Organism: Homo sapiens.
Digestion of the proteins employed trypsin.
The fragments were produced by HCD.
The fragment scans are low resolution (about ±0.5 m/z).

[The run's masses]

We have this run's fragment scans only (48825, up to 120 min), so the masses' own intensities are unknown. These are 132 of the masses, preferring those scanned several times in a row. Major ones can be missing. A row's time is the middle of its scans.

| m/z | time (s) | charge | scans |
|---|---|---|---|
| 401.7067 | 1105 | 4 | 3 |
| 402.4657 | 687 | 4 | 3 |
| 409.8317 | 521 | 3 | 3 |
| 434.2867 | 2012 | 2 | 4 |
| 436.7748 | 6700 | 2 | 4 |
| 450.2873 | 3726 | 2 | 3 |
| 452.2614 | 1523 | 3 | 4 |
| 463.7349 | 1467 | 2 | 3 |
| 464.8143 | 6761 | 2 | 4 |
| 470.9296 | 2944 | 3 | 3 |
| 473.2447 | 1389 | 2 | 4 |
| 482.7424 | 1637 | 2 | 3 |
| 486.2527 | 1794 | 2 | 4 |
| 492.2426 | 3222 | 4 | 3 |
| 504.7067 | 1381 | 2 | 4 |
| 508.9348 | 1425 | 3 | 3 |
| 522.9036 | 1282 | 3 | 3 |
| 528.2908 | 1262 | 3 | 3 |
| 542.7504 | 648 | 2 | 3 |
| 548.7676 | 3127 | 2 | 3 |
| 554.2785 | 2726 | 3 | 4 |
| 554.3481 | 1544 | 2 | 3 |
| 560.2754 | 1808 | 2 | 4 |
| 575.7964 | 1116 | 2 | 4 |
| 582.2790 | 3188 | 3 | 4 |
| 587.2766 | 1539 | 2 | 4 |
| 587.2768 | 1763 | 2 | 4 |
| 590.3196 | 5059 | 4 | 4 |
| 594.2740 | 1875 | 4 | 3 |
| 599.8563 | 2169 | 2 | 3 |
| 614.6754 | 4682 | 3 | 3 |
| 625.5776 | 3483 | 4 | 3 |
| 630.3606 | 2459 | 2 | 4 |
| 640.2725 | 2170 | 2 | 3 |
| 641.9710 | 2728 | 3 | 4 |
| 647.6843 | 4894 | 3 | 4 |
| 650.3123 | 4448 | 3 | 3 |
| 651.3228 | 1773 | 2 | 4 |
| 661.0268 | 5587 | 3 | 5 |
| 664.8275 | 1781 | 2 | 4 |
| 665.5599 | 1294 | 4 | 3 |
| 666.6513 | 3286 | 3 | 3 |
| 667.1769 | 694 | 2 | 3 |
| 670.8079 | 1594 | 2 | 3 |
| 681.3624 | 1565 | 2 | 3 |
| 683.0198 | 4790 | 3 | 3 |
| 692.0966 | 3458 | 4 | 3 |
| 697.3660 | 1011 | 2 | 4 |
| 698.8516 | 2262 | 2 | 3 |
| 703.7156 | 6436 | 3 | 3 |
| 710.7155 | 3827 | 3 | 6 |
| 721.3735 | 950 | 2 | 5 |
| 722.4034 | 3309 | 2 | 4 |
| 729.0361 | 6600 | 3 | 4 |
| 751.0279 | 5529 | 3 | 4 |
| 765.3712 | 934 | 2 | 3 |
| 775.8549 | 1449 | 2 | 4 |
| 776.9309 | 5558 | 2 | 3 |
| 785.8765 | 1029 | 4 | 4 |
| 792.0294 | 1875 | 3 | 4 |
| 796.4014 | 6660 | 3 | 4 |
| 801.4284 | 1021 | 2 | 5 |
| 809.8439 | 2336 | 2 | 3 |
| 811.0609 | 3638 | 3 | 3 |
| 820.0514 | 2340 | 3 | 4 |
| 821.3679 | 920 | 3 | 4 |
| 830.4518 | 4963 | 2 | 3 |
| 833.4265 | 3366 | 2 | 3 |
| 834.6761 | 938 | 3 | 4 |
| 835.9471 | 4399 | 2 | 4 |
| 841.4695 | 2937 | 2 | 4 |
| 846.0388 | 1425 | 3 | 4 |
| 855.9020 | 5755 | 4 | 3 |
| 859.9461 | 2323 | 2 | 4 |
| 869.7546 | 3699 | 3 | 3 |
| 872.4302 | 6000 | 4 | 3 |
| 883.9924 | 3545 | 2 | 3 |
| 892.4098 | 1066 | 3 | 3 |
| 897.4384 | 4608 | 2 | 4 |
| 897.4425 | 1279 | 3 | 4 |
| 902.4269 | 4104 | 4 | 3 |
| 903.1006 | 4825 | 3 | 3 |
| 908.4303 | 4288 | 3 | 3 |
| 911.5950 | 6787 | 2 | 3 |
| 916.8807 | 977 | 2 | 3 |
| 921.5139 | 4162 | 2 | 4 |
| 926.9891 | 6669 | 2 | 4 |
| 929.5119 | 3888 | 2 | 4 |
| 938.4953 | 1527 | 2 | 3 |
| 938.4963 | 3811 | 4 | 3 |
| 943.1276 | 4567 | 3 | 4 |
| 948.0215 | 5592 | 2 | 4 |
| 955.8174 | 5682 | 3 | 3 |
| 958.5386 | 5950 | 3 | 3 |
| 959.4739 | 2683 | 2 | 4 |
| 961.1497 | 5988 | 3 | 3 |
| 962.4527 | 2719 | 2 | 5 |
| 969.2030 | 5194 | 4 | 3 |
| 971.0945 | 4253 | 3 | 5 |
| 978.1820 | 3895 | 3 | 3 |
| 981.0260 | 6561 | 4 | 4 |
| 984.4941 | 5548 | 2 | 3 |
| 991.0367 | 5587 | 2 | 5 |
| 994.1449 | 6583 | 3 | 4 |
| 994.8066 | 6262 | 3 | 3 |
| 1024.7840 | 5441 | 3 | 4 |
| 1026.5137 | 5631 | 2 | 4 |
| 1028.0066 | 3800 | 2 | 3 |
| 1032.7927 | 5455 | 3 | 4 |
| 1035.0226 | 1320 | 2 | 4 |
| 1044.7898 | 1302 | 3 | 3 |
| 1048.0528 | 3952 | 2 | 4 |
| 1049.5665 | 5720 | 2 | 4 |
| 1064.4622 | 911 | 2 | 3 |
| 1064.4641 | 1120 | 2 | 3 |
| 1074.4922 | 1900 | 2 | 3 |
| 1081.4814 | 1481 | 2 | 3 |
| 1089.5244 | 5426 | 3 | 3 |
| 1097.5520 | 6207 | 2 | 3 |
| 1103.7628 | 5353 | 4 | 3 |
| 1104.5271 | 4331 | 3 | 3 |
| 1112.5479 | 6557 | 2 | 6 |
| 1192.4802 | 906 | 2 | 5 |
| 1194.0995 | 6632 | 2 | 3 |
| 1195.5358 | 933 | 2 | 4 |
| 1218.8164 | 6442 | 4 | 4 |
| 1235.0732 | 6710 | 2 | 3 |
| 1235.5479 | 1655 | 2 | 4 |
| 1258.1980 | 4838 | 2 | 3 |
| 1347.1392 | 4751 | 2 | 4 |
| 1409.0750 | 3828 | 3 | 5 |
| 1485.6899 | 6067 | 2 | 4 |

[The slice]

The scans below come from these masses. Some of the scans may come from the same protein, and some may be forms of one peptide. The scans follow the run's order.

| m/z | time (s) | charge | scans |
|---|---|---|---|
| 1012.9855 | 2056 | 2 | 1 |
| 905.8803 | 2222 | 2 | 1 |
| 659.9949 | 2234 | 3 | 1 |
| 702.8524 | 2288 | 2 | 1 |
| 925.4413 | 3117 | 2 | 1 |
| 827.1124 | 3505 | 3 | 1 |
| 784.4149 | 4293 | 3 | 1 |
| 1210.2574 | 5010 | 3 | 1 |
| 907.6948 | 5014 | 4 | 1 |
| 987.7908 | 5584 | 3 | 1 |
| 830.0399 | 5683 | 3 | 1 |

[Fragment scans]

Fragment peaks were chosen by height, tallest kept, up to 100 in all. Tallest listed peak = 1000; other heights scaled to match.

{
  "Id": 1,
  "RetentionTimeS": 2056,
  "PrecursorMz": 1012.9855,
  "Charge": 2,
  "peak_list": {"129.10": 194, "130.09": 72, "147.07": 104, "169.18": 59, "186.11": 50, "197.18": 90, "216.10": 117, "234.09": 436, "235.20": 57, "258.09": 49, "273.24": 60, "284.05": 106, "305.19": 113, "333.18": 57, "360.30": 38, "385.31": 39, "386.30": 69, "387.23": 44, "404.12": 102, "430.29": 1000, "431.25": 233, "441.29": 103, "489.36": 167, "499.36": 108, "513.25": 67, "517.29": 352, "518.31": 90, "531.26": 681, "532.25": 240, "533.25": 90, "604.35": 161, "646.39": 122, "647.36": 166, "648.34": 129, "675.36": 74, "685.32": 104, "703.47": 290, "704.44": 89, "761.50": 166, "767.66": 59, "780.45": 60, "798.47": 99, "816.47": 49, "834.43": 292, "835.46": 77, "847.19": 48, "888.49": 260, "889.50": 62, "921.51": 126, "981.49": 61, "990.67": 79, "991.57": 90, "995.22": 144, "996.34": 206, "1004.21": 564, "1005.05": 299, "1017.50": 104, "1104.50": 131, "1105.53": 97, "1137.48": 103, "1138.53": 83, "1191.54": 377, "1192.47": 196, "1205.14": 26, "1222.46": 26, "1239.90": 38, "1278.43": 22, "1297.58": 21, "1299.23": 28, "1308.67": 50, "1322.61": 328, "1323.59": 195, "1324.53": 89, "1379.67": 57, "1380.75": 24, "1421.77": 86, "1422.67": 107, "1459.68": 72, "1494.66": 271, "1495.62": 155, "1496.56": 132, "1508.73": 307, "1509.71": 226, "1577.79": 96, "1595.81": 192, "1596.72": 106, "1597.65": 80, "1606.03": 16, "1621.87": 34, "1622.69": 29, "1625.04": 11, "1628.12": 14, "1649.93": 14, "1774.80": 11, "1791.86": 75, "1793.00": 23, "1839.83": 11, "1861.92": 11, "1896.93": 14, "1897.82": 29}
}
Possible identities:
* KGSMISVMSSEGNADTPVSK (99%)
Marked peaks:
mz,ion
129.10,y1-H2O
147.07,y1
169.18,b2-NH3
186.11,b2
216.10,y2-H2O
234.09,y2
273.24,b3
333.18,y3
386.30,b4-H2O
404.12,b4
430.29,y4
431.25,y4 iso1
489.36,a5
499.36,b5-H2O
513.25,y5-H2O
517.29,b5
518.31,b5 iso1
531.26,y5
532.25,y5 iso1
604.35,b6
646.39,y6
675.36,a7
685.32,b7-H2O
703.47,b7
704.44,b7 iso1
798.47,b16++
816.47,b8-H2O
834.43,b8
835.46,b8 iso1
888.49,y9
889.50,y9 iso1
921.51,b9
991.57,b10-NH3
1004.21,precursor-H2O++
1017.50,y10
1104.50,y11
1105.53,y11 iso1
1137.48,b11
1138.53,b11 iso1
1191.54,y12
1192.47,y12 iso1
1308.67,b13
1322.61,y13
1323.59,y13 iso1
1379.67,b14
1380.75,b14 iso1
1421.77,y14
1494.66,b15
1495.62,b15 iso1
1508.73,y15
1509.71,y15 iso1
1577.79,b16-H2O
1595.81,b16
1596.72,b16 iso1
1621.87,y16
1622.69,y16 iso1
1774.80,b18-NH3
1791.86,b18
1793.00,b18 iso1
1839.83,y18
1861.92,b19-NH3
1896.93,y19

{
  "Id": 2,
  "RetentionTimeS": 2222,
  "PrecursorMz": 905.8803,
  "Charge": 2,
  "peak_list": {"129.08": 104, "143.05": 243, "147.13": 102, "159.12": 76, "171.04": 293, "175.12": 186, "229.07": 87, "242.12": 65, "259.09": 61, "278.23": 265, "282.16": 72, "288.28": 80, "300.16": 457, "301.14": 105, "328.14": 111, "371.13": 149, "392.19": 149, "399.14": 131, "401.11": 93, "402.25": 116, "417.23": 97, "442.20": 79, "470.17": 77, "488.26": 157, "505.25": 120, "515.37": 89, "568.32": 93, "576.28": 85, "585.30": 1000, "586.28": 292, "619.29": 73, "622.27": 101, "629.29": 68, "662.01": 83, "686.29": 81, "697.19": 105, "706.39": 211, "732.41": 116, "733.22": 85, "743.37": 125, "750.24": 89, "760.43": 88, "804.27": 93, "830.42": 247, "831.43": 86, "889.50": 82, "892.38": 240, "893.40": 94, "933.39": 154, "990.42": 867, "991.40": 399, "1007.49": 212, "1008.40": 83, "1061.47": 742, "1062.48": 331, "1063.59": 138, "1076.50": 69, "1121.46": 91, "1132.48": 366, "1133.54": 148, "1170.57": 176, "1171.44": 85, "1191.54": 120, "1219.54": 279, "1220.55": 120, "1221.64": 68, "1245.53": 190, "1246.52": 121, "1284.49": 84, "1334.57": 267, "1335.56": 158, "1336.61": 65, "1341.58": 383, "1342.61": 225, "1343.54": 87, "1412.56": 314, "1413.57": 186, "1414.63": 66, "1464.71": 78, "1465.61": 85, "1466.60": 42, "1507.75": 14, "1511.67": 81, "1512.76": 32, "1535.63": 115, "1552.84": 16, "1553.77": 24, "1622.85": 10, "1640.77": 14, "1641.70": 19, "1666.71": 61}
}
Possible identities:
* GNSSMDSAAGCSGTPPICR (90%)
Marked peaks:
mz,ion
175.12,y1
242.12,b3-NH3
259.09,b3
278.23,y2
328.14,b4-H2O
470.17,y4-H2O
488.26,y4
568.32,y5-NH3
585.30,y5
586.28,y5 iso1
686.29,y6
743.37,y7
750.24,b8
804.27,b9-NH3
830.42,y8
831.43,y8 iso1
933.39,y9
990.42,y10
991.40,y10 iso1
1061.47,y11
1062.48,y11 iso1
1132.48,y12
1133.54,y12 iso1
1219.54,y13
1220.55,y13 iso1
1334.57,y14
1335.56,y14 iso1
1465.61,y15
1466.60,y15 iso1
1535.63,y16-NH3

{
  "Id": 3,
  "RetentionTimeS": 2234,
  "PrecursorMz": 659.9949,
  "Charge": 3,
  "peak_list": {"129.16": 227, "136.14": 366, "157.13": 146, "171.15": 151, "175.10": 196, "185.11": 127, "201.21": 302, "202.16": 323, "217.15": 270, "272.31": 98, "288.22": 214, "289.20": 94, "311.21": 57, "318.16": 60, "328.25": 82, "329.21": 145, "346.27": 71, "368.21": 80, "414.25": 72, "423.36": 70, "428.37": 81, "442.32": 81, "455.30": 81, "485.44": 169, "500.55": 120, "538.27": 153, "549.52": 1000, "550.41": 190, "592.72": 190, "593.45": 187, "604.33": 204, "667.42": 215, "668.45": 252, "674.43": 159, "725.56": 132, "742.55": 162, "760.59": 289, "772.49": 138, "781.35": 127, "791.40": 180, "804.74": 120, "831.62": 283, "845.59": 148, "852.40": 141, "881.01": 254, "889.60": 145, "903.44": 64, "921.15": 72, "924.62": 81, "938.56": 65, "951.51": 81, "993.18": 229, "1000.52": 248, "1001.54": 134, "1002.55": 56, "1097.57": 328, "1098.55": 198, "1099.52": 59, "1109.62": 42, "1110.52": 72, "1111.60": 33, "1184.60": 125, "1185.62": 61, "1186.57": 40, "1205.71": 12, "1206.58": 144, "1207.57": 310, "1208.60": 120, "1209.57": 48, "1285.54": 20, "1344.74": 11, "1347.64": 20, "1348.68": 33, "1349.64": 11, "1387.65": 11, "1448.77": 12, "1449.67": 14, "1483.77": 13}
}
Possible identities:
* SNSGLATYSPPMGPVSERK (99%)
Marked peaks:
mz,ion
129.16,y1-H2O
136.14,Y immonium
185.11,b2-NH3
202.16,b2
318.16,a4
328.25,b4-H2O or y9-H2O+++
346.27,b4
414.25,y3-H2O
538.27,b11++
549.52,y10++
592.72,y11++
674.43,y12++
760.59,y14++
772.49,y7
845.59,y16++
903.44,y8
1000.52,y9
1001.54,y9 iso1
1097.57,y10
1098.55,y10 iso1
1184.60,y11
1185.62,y11 iso1
1206.58,b12
1347.64,y12
1448.77,y13

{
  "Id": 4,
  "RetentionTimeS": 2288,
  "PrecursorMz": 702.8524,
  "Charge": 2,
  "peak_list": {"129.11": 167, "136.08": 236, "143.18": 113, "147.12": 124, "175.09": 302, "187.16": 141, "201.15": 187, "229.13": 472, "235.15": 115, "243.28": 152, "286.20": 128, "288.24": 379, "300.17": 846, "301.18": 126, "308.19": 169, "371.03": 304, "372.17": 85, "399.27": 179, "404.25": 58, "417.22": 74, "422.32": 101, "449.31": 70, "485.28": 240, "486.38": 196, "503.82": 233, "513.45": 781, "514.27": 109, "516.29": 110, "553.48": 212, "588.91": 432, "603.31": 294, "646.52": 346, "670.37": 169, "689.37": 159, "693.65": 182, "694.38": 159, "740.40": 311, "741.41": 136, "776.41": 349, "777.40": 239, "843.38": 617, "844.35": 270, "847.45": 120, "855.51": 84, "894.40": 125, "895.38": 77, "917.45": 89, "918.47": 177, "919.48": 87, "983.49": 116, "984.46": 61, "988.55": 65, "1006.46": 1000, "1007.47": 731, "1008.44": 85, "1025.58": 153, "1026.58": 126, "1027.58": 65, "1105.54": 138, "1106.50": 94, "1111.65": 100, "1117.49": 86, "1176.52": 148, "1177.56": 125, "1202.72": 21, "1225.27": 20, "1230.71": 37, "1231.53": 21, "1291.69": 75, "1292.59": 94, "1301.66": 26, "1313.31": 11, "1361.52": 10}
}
Possible identities:
* IDAVYCHSVELR (90%)
Marked peaks:
mz,ion
136.08,Y immonium
175.09,y1
201.15,a2
229.13,b2
288.24,y2
300.17,b3
371.03,y6++
399.27,b4
417.22,y3
422.32,y7++
503.82,y8++
516.29,y4
553.48,y9++
588.91,y10++
603.31,y5
646.52,y11++
693.65,precursor-H2O++
740.40,y6
741.41,y6 iso1
843.38,y7
844.35,y7 iso1
1006.46,y8
1007.47,y8 iso1
1105.54,y9
1106.50,y9 iso1
1117.49,b10
1176.52,y10
1177.56,y10 iso1
1202.72,a11
1230.71,b11
1231.53,b11 iso1
1291.69,y11

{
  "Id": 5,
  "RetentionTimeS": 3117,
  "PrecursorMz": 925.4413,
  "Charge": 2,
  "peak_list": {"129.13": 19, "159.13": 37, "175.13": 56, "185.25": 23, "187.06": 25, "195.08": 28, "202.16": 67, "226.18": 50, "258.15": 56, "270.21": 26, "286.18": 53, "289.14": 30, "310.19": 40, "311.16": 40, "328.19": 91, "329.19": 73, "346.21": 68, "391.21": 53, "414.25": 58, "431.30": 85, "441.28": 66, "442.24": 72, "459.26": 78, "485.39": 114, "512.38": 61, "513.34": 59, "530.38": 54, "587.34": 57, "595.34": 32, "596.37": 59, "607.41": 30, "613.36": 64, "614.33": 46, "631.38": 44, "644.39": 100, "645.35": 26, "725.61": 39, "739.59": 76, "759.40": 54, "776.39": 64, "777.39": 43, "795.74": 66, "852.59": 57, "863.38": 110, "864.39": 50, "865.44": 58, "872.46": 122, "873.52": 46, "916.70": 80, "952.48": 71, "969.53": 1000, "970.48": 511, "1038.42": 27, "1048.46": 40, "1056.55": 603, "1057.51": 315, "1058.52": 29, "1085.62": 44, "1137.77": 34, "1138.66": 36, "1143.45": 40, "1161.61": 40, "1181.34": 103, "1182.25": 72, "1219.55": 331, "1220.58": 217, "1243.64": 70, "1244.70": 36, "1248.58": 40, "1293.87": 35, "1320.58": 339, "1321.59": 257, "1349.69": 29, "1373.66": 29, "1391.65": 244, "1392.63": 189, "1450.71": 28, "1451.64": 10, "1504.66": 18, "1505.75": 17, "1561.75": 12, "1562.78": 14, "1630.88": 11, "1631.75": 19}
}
Relative to scan 3, this peptide measures about 128.09 Da lighter. Shared peaks include scan 3's b2 and b4. Moved by the same mass, divided by the ion's charge: that scan's y7 to 644.39 (y6 here), y9 to 872.46 (y8 here), y10 to 969.53 (y9 here), y10++ to 485.39 (y9++ here), y11 to 1056.55 (y10 here).
Possible identities:
* SNSGLATYSPPMGPVSER (99%)
Marked peaks:
mz,ion
175.13,y1
202.16,b2
286.18,y2-H2O
289.14,b3
328.19,b4-H2O
346.21,b4
391.21,y3
431.30,a5
441.28,b5-H2O
442.24,b5-NH3
459.26,b5
485.39,y9++
512.38,b6-H2O
530.38,b6
587.34,y5
613.36,b7-H2O
631.38,b7
644.39,y6
645.35,y6 iso1
776.39,b8-H2O
863.38,b9-H2O
872.46,y8
873.52,y8 iso1
952.48,y9-NH3
969.53,y9
970.48,y9 iso1
1056.55,y10
1057.51,y10 iso1
1219.55,y11
1220.58,y11 iso1
1320.58,y12
1321.59,y12 iso1
1373.66,y13-H2O
1391.65,y13
1392.63,y13 iso1
1630.88,y16-H2O

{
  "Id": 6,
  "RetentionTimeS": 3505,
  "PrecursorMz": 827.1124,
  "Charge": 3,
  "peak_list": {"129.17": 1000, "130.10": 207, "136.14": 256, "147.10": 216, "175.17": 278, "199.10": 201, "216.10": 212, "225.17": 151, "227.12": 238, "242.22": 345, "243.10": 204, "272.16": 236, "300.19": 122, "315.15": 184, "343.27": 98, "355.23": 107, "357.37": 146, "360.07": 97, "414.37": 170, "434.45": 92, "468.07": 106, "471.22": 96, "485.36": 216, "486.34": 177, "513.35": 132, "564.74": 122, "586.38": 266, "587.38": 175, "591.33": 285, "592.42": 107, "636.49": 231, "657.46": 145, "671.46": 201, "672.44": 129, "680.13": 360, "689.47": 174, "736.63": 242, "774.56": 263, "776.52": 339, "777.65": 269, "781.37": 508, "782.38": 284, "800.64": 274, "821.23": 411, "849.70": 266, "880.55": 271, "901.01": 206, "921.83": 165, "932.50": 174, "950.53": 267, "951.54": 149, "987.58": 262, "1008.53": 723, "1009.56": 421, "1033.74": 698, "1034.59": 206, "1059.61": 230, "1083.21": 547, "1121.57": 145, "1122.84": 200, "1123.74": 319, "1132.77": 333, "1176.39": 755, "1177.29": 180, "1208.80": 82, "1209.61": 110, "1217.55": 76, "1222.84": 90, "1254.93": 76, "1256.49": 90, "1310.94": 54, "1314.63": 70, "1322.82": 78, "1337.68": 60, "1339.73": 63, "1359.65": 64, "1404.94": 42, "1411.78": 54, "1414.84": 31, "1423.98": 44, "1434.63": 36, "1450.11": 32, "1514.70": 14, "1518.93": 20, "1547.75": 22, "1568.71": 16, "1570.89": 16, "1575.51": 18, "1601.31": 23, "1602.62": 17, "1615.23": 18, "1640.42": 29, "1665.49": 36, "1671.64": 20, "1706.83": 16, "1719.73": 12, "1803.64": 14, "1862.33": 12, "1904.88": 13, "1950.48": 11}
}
Possible identities:
* KSVVSQRFPQNSIGAVGSAMFLR (99%)
Marked peaks:
mz,ion
175.17,y1
199.10,b2-NH3
216.10,b2
315.15,b3
414.37,b4
586.38,b17+++
636.49,b11++
680.13,b12++
689.47,y19+++
736.63,b13++
774.56,y15++
781.37,y7
782.38,y7 iso1
800.64,b15++
821.23,precursor-H2O+++
880.55,y8
921.83,b18++
932.50,b8
1008.53,y10
1009.56,y10 iso1
1033.74,y19++
1083.21,y20++
1121.57,y11
1123.74,y21-H2O++
1132.77,y21++
1176.39,y22++
1208.80,y12
1322.82,y13
1547.75,y15

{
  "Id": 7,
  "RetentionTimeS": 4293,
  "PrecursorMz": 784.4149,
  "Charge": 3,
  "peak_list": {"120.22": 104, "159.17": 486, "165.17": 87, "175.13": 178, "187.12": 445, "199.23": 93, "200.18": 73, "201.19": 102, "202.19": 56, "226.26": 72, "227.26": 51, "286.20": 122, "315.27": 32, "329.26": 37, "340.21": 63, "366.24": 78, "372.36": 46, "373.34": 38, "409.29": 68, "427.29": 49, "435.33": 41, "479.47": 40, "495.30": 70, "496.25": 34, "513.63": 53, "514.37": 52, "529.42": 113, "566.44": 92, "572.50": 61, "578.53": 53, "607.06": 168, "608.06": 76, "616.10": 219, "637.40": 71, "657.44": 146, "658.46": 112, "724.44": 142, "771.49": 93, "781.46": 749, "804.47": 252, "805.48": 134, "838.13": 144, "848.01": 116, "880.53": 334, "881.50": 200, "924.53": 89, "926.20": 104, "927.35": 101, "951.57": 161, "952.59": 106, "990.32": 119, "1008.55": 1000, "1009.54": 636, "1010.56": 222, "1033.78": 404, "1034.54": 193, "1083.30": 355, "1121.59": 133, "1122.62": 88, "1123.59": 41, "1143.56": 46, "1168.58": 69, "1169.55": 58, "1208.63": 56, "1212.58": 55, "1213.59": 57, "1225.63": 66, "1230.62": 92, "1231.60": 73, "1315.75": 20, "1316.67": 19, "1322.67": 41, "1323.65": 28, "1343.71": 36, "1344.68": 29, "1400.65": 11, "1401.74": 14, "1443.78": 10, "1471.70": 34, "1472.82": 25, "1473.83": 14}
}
Compared with scan 6, the neutral mass is about 128.09 Da lighter. The peaks in common include that scan's y7, y8, y10, y11, y12, y13, y19++ and y20++. Shifted by that mass, divided by the ion's charge: scan 6's b3 to 187.12 (b2 here), b4 to 286.20 (b3 here), b8 to 804.47 (b7 here), b11++ to 572.50 (b10++ here), b12++ to 616.10 (b11++ here).
Possible identities:
* SVVSQRFPQNSIGAVGSAMFLR (99%)
Marked peaks:
mz,ion
120.22,F immonium
159.17,a2
175.13,y1
187.12,b2
286.20,b3
329.26,b6++
435.33,y3
566.44,y4
572.50,b10++
607.06,b11-H2O++
616.10,b11++
637.40,y5
657.44,b6
724.44,y6
781.46,y7
804.47,b7
805.48,b7 iso1
848.01,y16++
880.53,y8
881.50,y8 iso1
926.20,y17++
951.57,y9
952.59,y9 iso1
990.32,y18++
1008.55,y10
1009.54,y10 iso1
1033.78,y19++
1083.30,y20++
1121.59,y11
1122.62,y11 iso1
1143.56,b10
1208.63,y12
1212.58,b11-H2O
1213.59,b11-NH3
1230.62,b11
1231.60,b11 iso1
1322.67,y13
1323.65,y13 iso1
1343.71,b12
1344.68,b12 iso1
1400.65,b13
1471.70,b14
1472.82,b14 iso1

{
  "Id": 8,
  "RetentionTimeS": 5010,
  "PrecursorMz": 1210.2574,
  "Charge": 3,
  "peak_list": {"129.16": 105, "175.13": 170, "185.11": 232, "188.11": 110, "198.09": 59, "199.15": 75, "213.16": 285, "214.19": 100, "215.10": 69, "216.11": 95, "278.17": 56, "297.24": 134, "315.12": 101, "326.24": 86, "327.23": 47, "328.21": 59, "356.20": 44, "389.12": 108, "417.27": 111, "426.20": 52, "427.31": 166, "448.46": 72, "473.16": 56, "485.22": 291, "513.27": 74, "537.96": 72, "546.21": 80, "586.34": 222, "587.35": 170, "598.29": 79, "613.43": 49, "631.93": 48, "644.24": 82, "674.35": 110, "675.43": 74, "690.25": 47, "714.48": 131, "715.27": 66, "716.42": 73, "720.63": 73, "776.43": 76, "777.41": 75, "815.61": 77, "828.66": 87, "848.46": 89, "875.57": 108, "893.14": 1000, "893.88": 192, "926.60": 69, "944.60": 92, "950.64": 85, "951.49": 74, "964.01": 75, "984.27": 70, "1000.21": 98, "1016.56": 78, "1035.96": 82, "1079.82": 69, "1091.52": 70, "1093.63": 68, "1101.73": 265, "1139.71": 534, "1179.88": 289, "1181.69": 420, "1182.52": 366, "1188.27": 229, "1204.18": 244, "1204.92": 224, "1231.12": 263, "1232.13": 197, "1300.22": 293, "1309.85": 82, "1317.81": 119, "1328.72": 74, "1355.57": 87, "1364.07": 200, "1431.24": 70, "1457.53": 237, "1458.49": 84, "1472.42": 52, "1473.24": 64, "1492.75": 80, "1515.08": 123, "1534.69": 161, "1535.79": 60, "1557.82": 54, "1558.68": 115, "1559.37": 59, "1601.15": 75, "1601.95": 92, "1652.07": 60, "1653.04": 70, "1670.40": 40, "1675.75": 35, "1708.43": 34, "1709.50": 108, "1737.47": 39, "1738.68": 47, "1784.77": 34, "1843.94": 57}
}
Possible identities:
* IVITSSDWQHVSFEVDPTRLEPSESLEENQR selected as M+1 (90%)
Marked peaks:
mz,ion
175.13,y1
185.11,a2
213.16,b2
326.24,b3
417.27,y3
427.31,b4
716.42,b7
875.57,y7
893.14,y15++
950.64,y16++
1000.21,y17++
1091.52,y9
1101.73,y28+++
1181.69,y20++
1204.18,precursor-H2O+++
1231.12,y21++
1317.81,y11
1364.07,y23++
1557.82,y26++
1601.15,y27++
1652.07,y28++
1708.43,y29++
1784.77,y15
1843.94,b16

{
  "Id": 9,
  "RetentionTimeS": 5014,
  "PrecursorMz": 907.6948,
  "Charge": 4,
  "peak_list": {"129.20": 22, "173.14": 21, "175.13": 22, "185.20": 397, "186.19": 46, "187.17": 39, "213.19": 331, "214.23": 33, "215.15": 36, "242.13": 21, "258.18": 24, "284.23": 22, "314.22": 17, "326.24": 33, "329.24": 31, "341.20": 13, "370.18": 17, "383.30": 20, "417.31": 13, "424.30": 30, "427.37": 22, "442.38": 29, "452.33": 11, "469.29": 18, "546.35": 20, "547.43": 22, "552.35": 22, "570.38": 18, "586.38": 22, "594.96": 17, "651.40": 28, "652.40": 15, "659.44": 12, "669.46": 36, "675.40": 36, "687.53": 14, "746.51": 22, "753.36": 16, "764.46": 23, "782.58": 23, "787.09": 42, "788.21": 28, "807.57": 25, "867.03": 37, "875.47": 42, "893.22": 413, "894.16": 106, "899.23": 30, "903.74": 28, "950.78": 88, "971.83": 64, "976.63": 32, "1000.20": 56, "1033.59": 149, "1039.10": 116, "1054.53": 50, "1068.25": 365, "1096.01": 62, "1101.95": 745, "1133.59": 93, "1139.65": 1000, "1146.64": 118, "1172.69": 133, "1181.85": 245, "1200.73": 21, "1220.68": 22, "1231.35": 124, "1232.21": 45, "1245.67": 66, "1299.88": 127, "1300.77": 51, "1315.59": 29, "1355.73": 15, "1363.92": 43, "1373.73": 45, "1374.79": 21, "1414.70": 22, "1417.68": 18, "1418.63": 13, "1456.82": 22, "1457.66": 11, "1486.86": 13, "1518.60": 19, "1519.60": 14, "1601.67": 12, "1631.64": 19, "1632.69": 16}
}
Possible identities:
* IVITSSDWQHVSFEVDPTRLEPSESLEENQR (99%)
Marked peaks:
mz,ion
175.13,y1
185.20,a2
213.19,b2
326.24,b3
427.37,b4
675.40,y5
875.47,y7
893.22,y15++
950.78,y16++
1000.20,y17++
1039.10,y26+++
1068.25,y27+++
1101.95,y28+++
1133.59,y29-H2O+++ or y29-NH3+++
1139.65,y29+++ or a10
1172.69,y20-H2O++ or y30+++
1181.85,y20++
1220.68,b21++
1231.35,y21++
1299.88,y22++
1363.92,y23++
1456.82,y24++

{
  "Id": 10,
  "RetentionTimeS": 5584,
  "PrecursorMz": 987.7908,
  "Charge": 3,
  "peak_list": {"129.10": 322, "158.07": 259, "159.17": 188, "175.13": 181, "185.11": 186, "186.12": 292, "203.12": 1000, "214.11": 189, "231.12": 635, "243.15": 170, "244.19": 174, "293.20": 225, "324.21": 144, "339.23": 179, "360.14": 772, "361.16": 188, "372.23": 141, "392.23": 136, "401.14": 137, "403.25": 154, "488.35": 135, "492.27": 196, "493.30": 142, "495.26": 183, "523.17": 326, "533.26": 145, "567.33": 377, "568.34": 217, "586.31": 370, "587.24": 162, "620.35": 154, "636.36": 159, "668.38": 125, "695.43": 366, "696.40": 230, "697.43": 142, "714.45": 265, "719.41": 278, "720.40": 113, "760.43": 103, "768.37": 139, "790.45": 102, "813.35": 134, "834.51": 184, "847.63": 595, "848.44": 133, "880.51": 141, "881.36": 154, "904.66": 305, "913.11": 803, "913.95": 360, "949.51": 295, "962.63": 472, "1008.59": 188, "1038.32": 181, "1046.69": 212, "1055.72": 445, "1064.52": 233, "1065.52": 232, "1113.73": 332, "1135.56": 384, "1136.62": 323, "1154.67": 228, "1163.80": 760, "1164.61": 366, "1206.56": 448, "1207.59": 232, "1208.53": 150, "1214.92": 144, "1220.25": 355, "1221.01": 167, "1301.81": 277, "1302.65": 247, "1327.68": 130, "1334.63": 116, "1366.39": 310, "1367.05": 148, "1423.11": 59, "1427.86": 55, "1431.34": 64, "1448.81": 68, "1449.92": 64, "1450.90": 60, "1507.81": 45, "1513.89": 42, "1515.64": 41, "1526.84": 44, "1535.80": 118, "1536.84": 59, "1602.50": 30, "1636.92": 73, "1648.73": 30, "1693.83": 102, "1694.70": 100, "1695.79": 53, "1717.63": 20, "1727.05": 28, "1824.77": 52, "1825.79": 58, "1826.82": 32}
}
Possible identities:
* MVEYLTDWVMGTSNQAADDDVKCLTR (90%)
Marked peaks:
mz,ion
158.07,y1-NH3
175.13,y1
203.12,a2
231.12,b2
360.14,b3
361.16,b3 iso1
372.23,y3-NH3
492.27,y4
495.26,a4
523.17,b4
620.35,y5
636.36,b5
719.41,y6
720.40,y6 iso1
768.37,y14++
834.51,y7
847.63,y16++
913.11,y17++
949.51,y8
962.63,y18++
1038.32,b8
1046.69,y19-H2O++
1055.72,y19++
1064.52,y9
1135.56,y10
1136.62,y10 iso1
1154.67,y21-H2O++
1163.80,y21++
1206.56,y11
1207.59,y11 iso1
1220.25,y22++
1301.81,y23++
1334.63,y12
1366.39,y24++
1448.81,y13
1449.92,y13 iso1
1535.80,y14
1536.84,y14 iso1
1636.92,y15
1693.83,y16
1694.70,y16 iso1
1824.77,y17
1825.79,y17 iso1
1826.82,b16

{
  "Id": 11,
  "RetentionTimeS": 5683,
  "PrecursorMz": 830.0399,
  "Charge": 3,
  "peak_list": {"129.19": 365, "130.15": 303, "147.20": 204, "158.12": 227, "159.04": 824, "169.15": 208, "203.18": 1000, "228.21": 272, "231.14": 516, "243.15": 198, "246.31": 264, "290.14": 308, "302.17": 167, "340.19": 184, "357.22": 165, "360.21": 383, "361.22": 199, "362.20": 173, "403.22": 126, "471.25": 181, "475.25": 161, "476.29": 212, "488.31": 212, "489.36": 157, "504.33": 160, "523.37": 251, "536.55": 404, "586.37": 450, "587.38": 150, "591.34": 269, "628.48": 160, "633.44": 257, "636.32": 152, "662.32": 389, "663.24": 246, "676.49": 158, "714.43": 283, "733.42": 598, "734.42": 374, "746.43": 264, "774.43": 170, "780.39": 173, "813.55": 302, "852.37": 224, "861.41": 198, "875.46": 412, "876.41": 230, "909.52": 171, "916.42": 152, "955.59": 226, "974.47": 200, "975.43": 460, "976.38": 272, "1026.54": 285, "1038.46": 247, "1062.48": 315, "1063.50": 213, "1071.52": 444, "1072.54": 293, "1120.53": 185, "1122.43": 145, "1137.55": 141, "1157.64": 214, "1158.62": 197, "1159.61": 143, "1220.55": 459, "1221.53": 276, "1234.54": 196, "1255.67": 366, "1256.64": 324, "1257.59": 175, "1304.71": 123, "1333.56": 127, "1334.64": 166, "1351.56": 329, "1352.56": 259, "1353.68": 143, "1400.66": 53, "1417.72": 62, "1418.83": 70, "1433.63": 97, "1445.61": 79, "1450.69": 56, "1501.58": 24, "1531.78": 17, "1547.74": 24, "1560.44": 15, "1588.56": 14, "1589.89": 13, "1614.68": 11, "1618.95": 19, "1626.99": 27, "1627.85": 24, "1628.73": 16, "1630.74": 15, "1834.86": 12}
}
Relative to scan 10, the neutral mass is about 473.25 Da lighter. Recurring here: scan 10's b2, b3, b4, b5 and b8. Shifted by that mass: scan 10's y5 to 147.20 (y1 here), y6 to 246.31 (y2 here), y7 to 361.22 (y3 here), y8 to 476.29 (y4 here), y9 to 591.34 (y5 here).
Possible identities:
* MVEYLTDWVMGTSNQAADDDVK (99%)
Marked peaks:
mz,ion
129.19,y1-H2O
147.20,y1
159.04,W immonium
203.18,a2
228.21,y2-H2O
231.14,b2
246.31,y2
360.21,b3
361.22,y3
476.29,y4
488.31,y9++
523.37,b4
591.34,y5
636.32,b5
662.32,y6
676.49,y13++
733.42,y7
852.37,b7
861.41,y8
974.47,y18-H2O++
975.43,y9
976.38,y9 iso1
1038.46,b8
1062.48,y10
1063.50,y10 iso1
1120.53,y20-H2O++ or b9-NH3
1122.43,b20++
1137.55,b9
1220.55,y12
1221.53,y12 iso1
1333.56,y13-H2O
1351.56,y13
1352.56,y13 iso1
1433.63,y14-NH3
1450.69,y14

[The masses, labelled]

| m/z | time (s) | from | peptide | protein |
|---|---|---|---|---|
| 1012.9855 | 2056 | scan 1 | KGSMISVMSSEGNADTPVSK | NF1 |
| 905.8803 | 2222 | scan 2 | GNSSMDSAAGCSGTPPICR | NF1 |
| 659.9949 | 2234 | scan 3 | SNSGLATYSPPMGPVSERK | NF1 |
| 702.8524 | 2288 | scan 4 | IDAVYCHSVELR | NF1 |
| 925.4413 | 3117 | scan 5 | SNSGLATYSPPMGPVSER | NF1 |
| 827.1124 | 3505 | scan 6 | KSVVSQRFPQNSIGAVGSAMFLR | NF1 |
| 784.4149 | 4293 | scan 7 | SVVSQRFPQNSIGAVGSAMFLR | NF1 |
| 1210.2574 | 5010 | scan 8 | IVITSSDWQHVSFEVDPTRLEPSESLEENQR selected as M+1 | NF1 |
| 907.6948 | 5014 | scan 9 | IVITSSDWQHVSFEVDPTRLEPSESLEENQR | NF1 |
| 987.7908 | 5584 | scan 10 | MVEYLTDWVMGTSNQAADDDVKCLTR | NF1 |
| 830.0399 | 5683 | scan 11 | MVEYLTDWVMGTSNQAADDDVK | NF1 |

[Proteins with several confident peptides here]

- Scans 1, 2, 3, 4, 5, 6, 7, 8, 9, 10 and 11: 10 peptides of Neurofibromin (NF1, P21359). These scans cover residues 429-440, 663-681, 856-893, 1041-1066, 1307-1337 and 1390-1412 of its 2839 residues.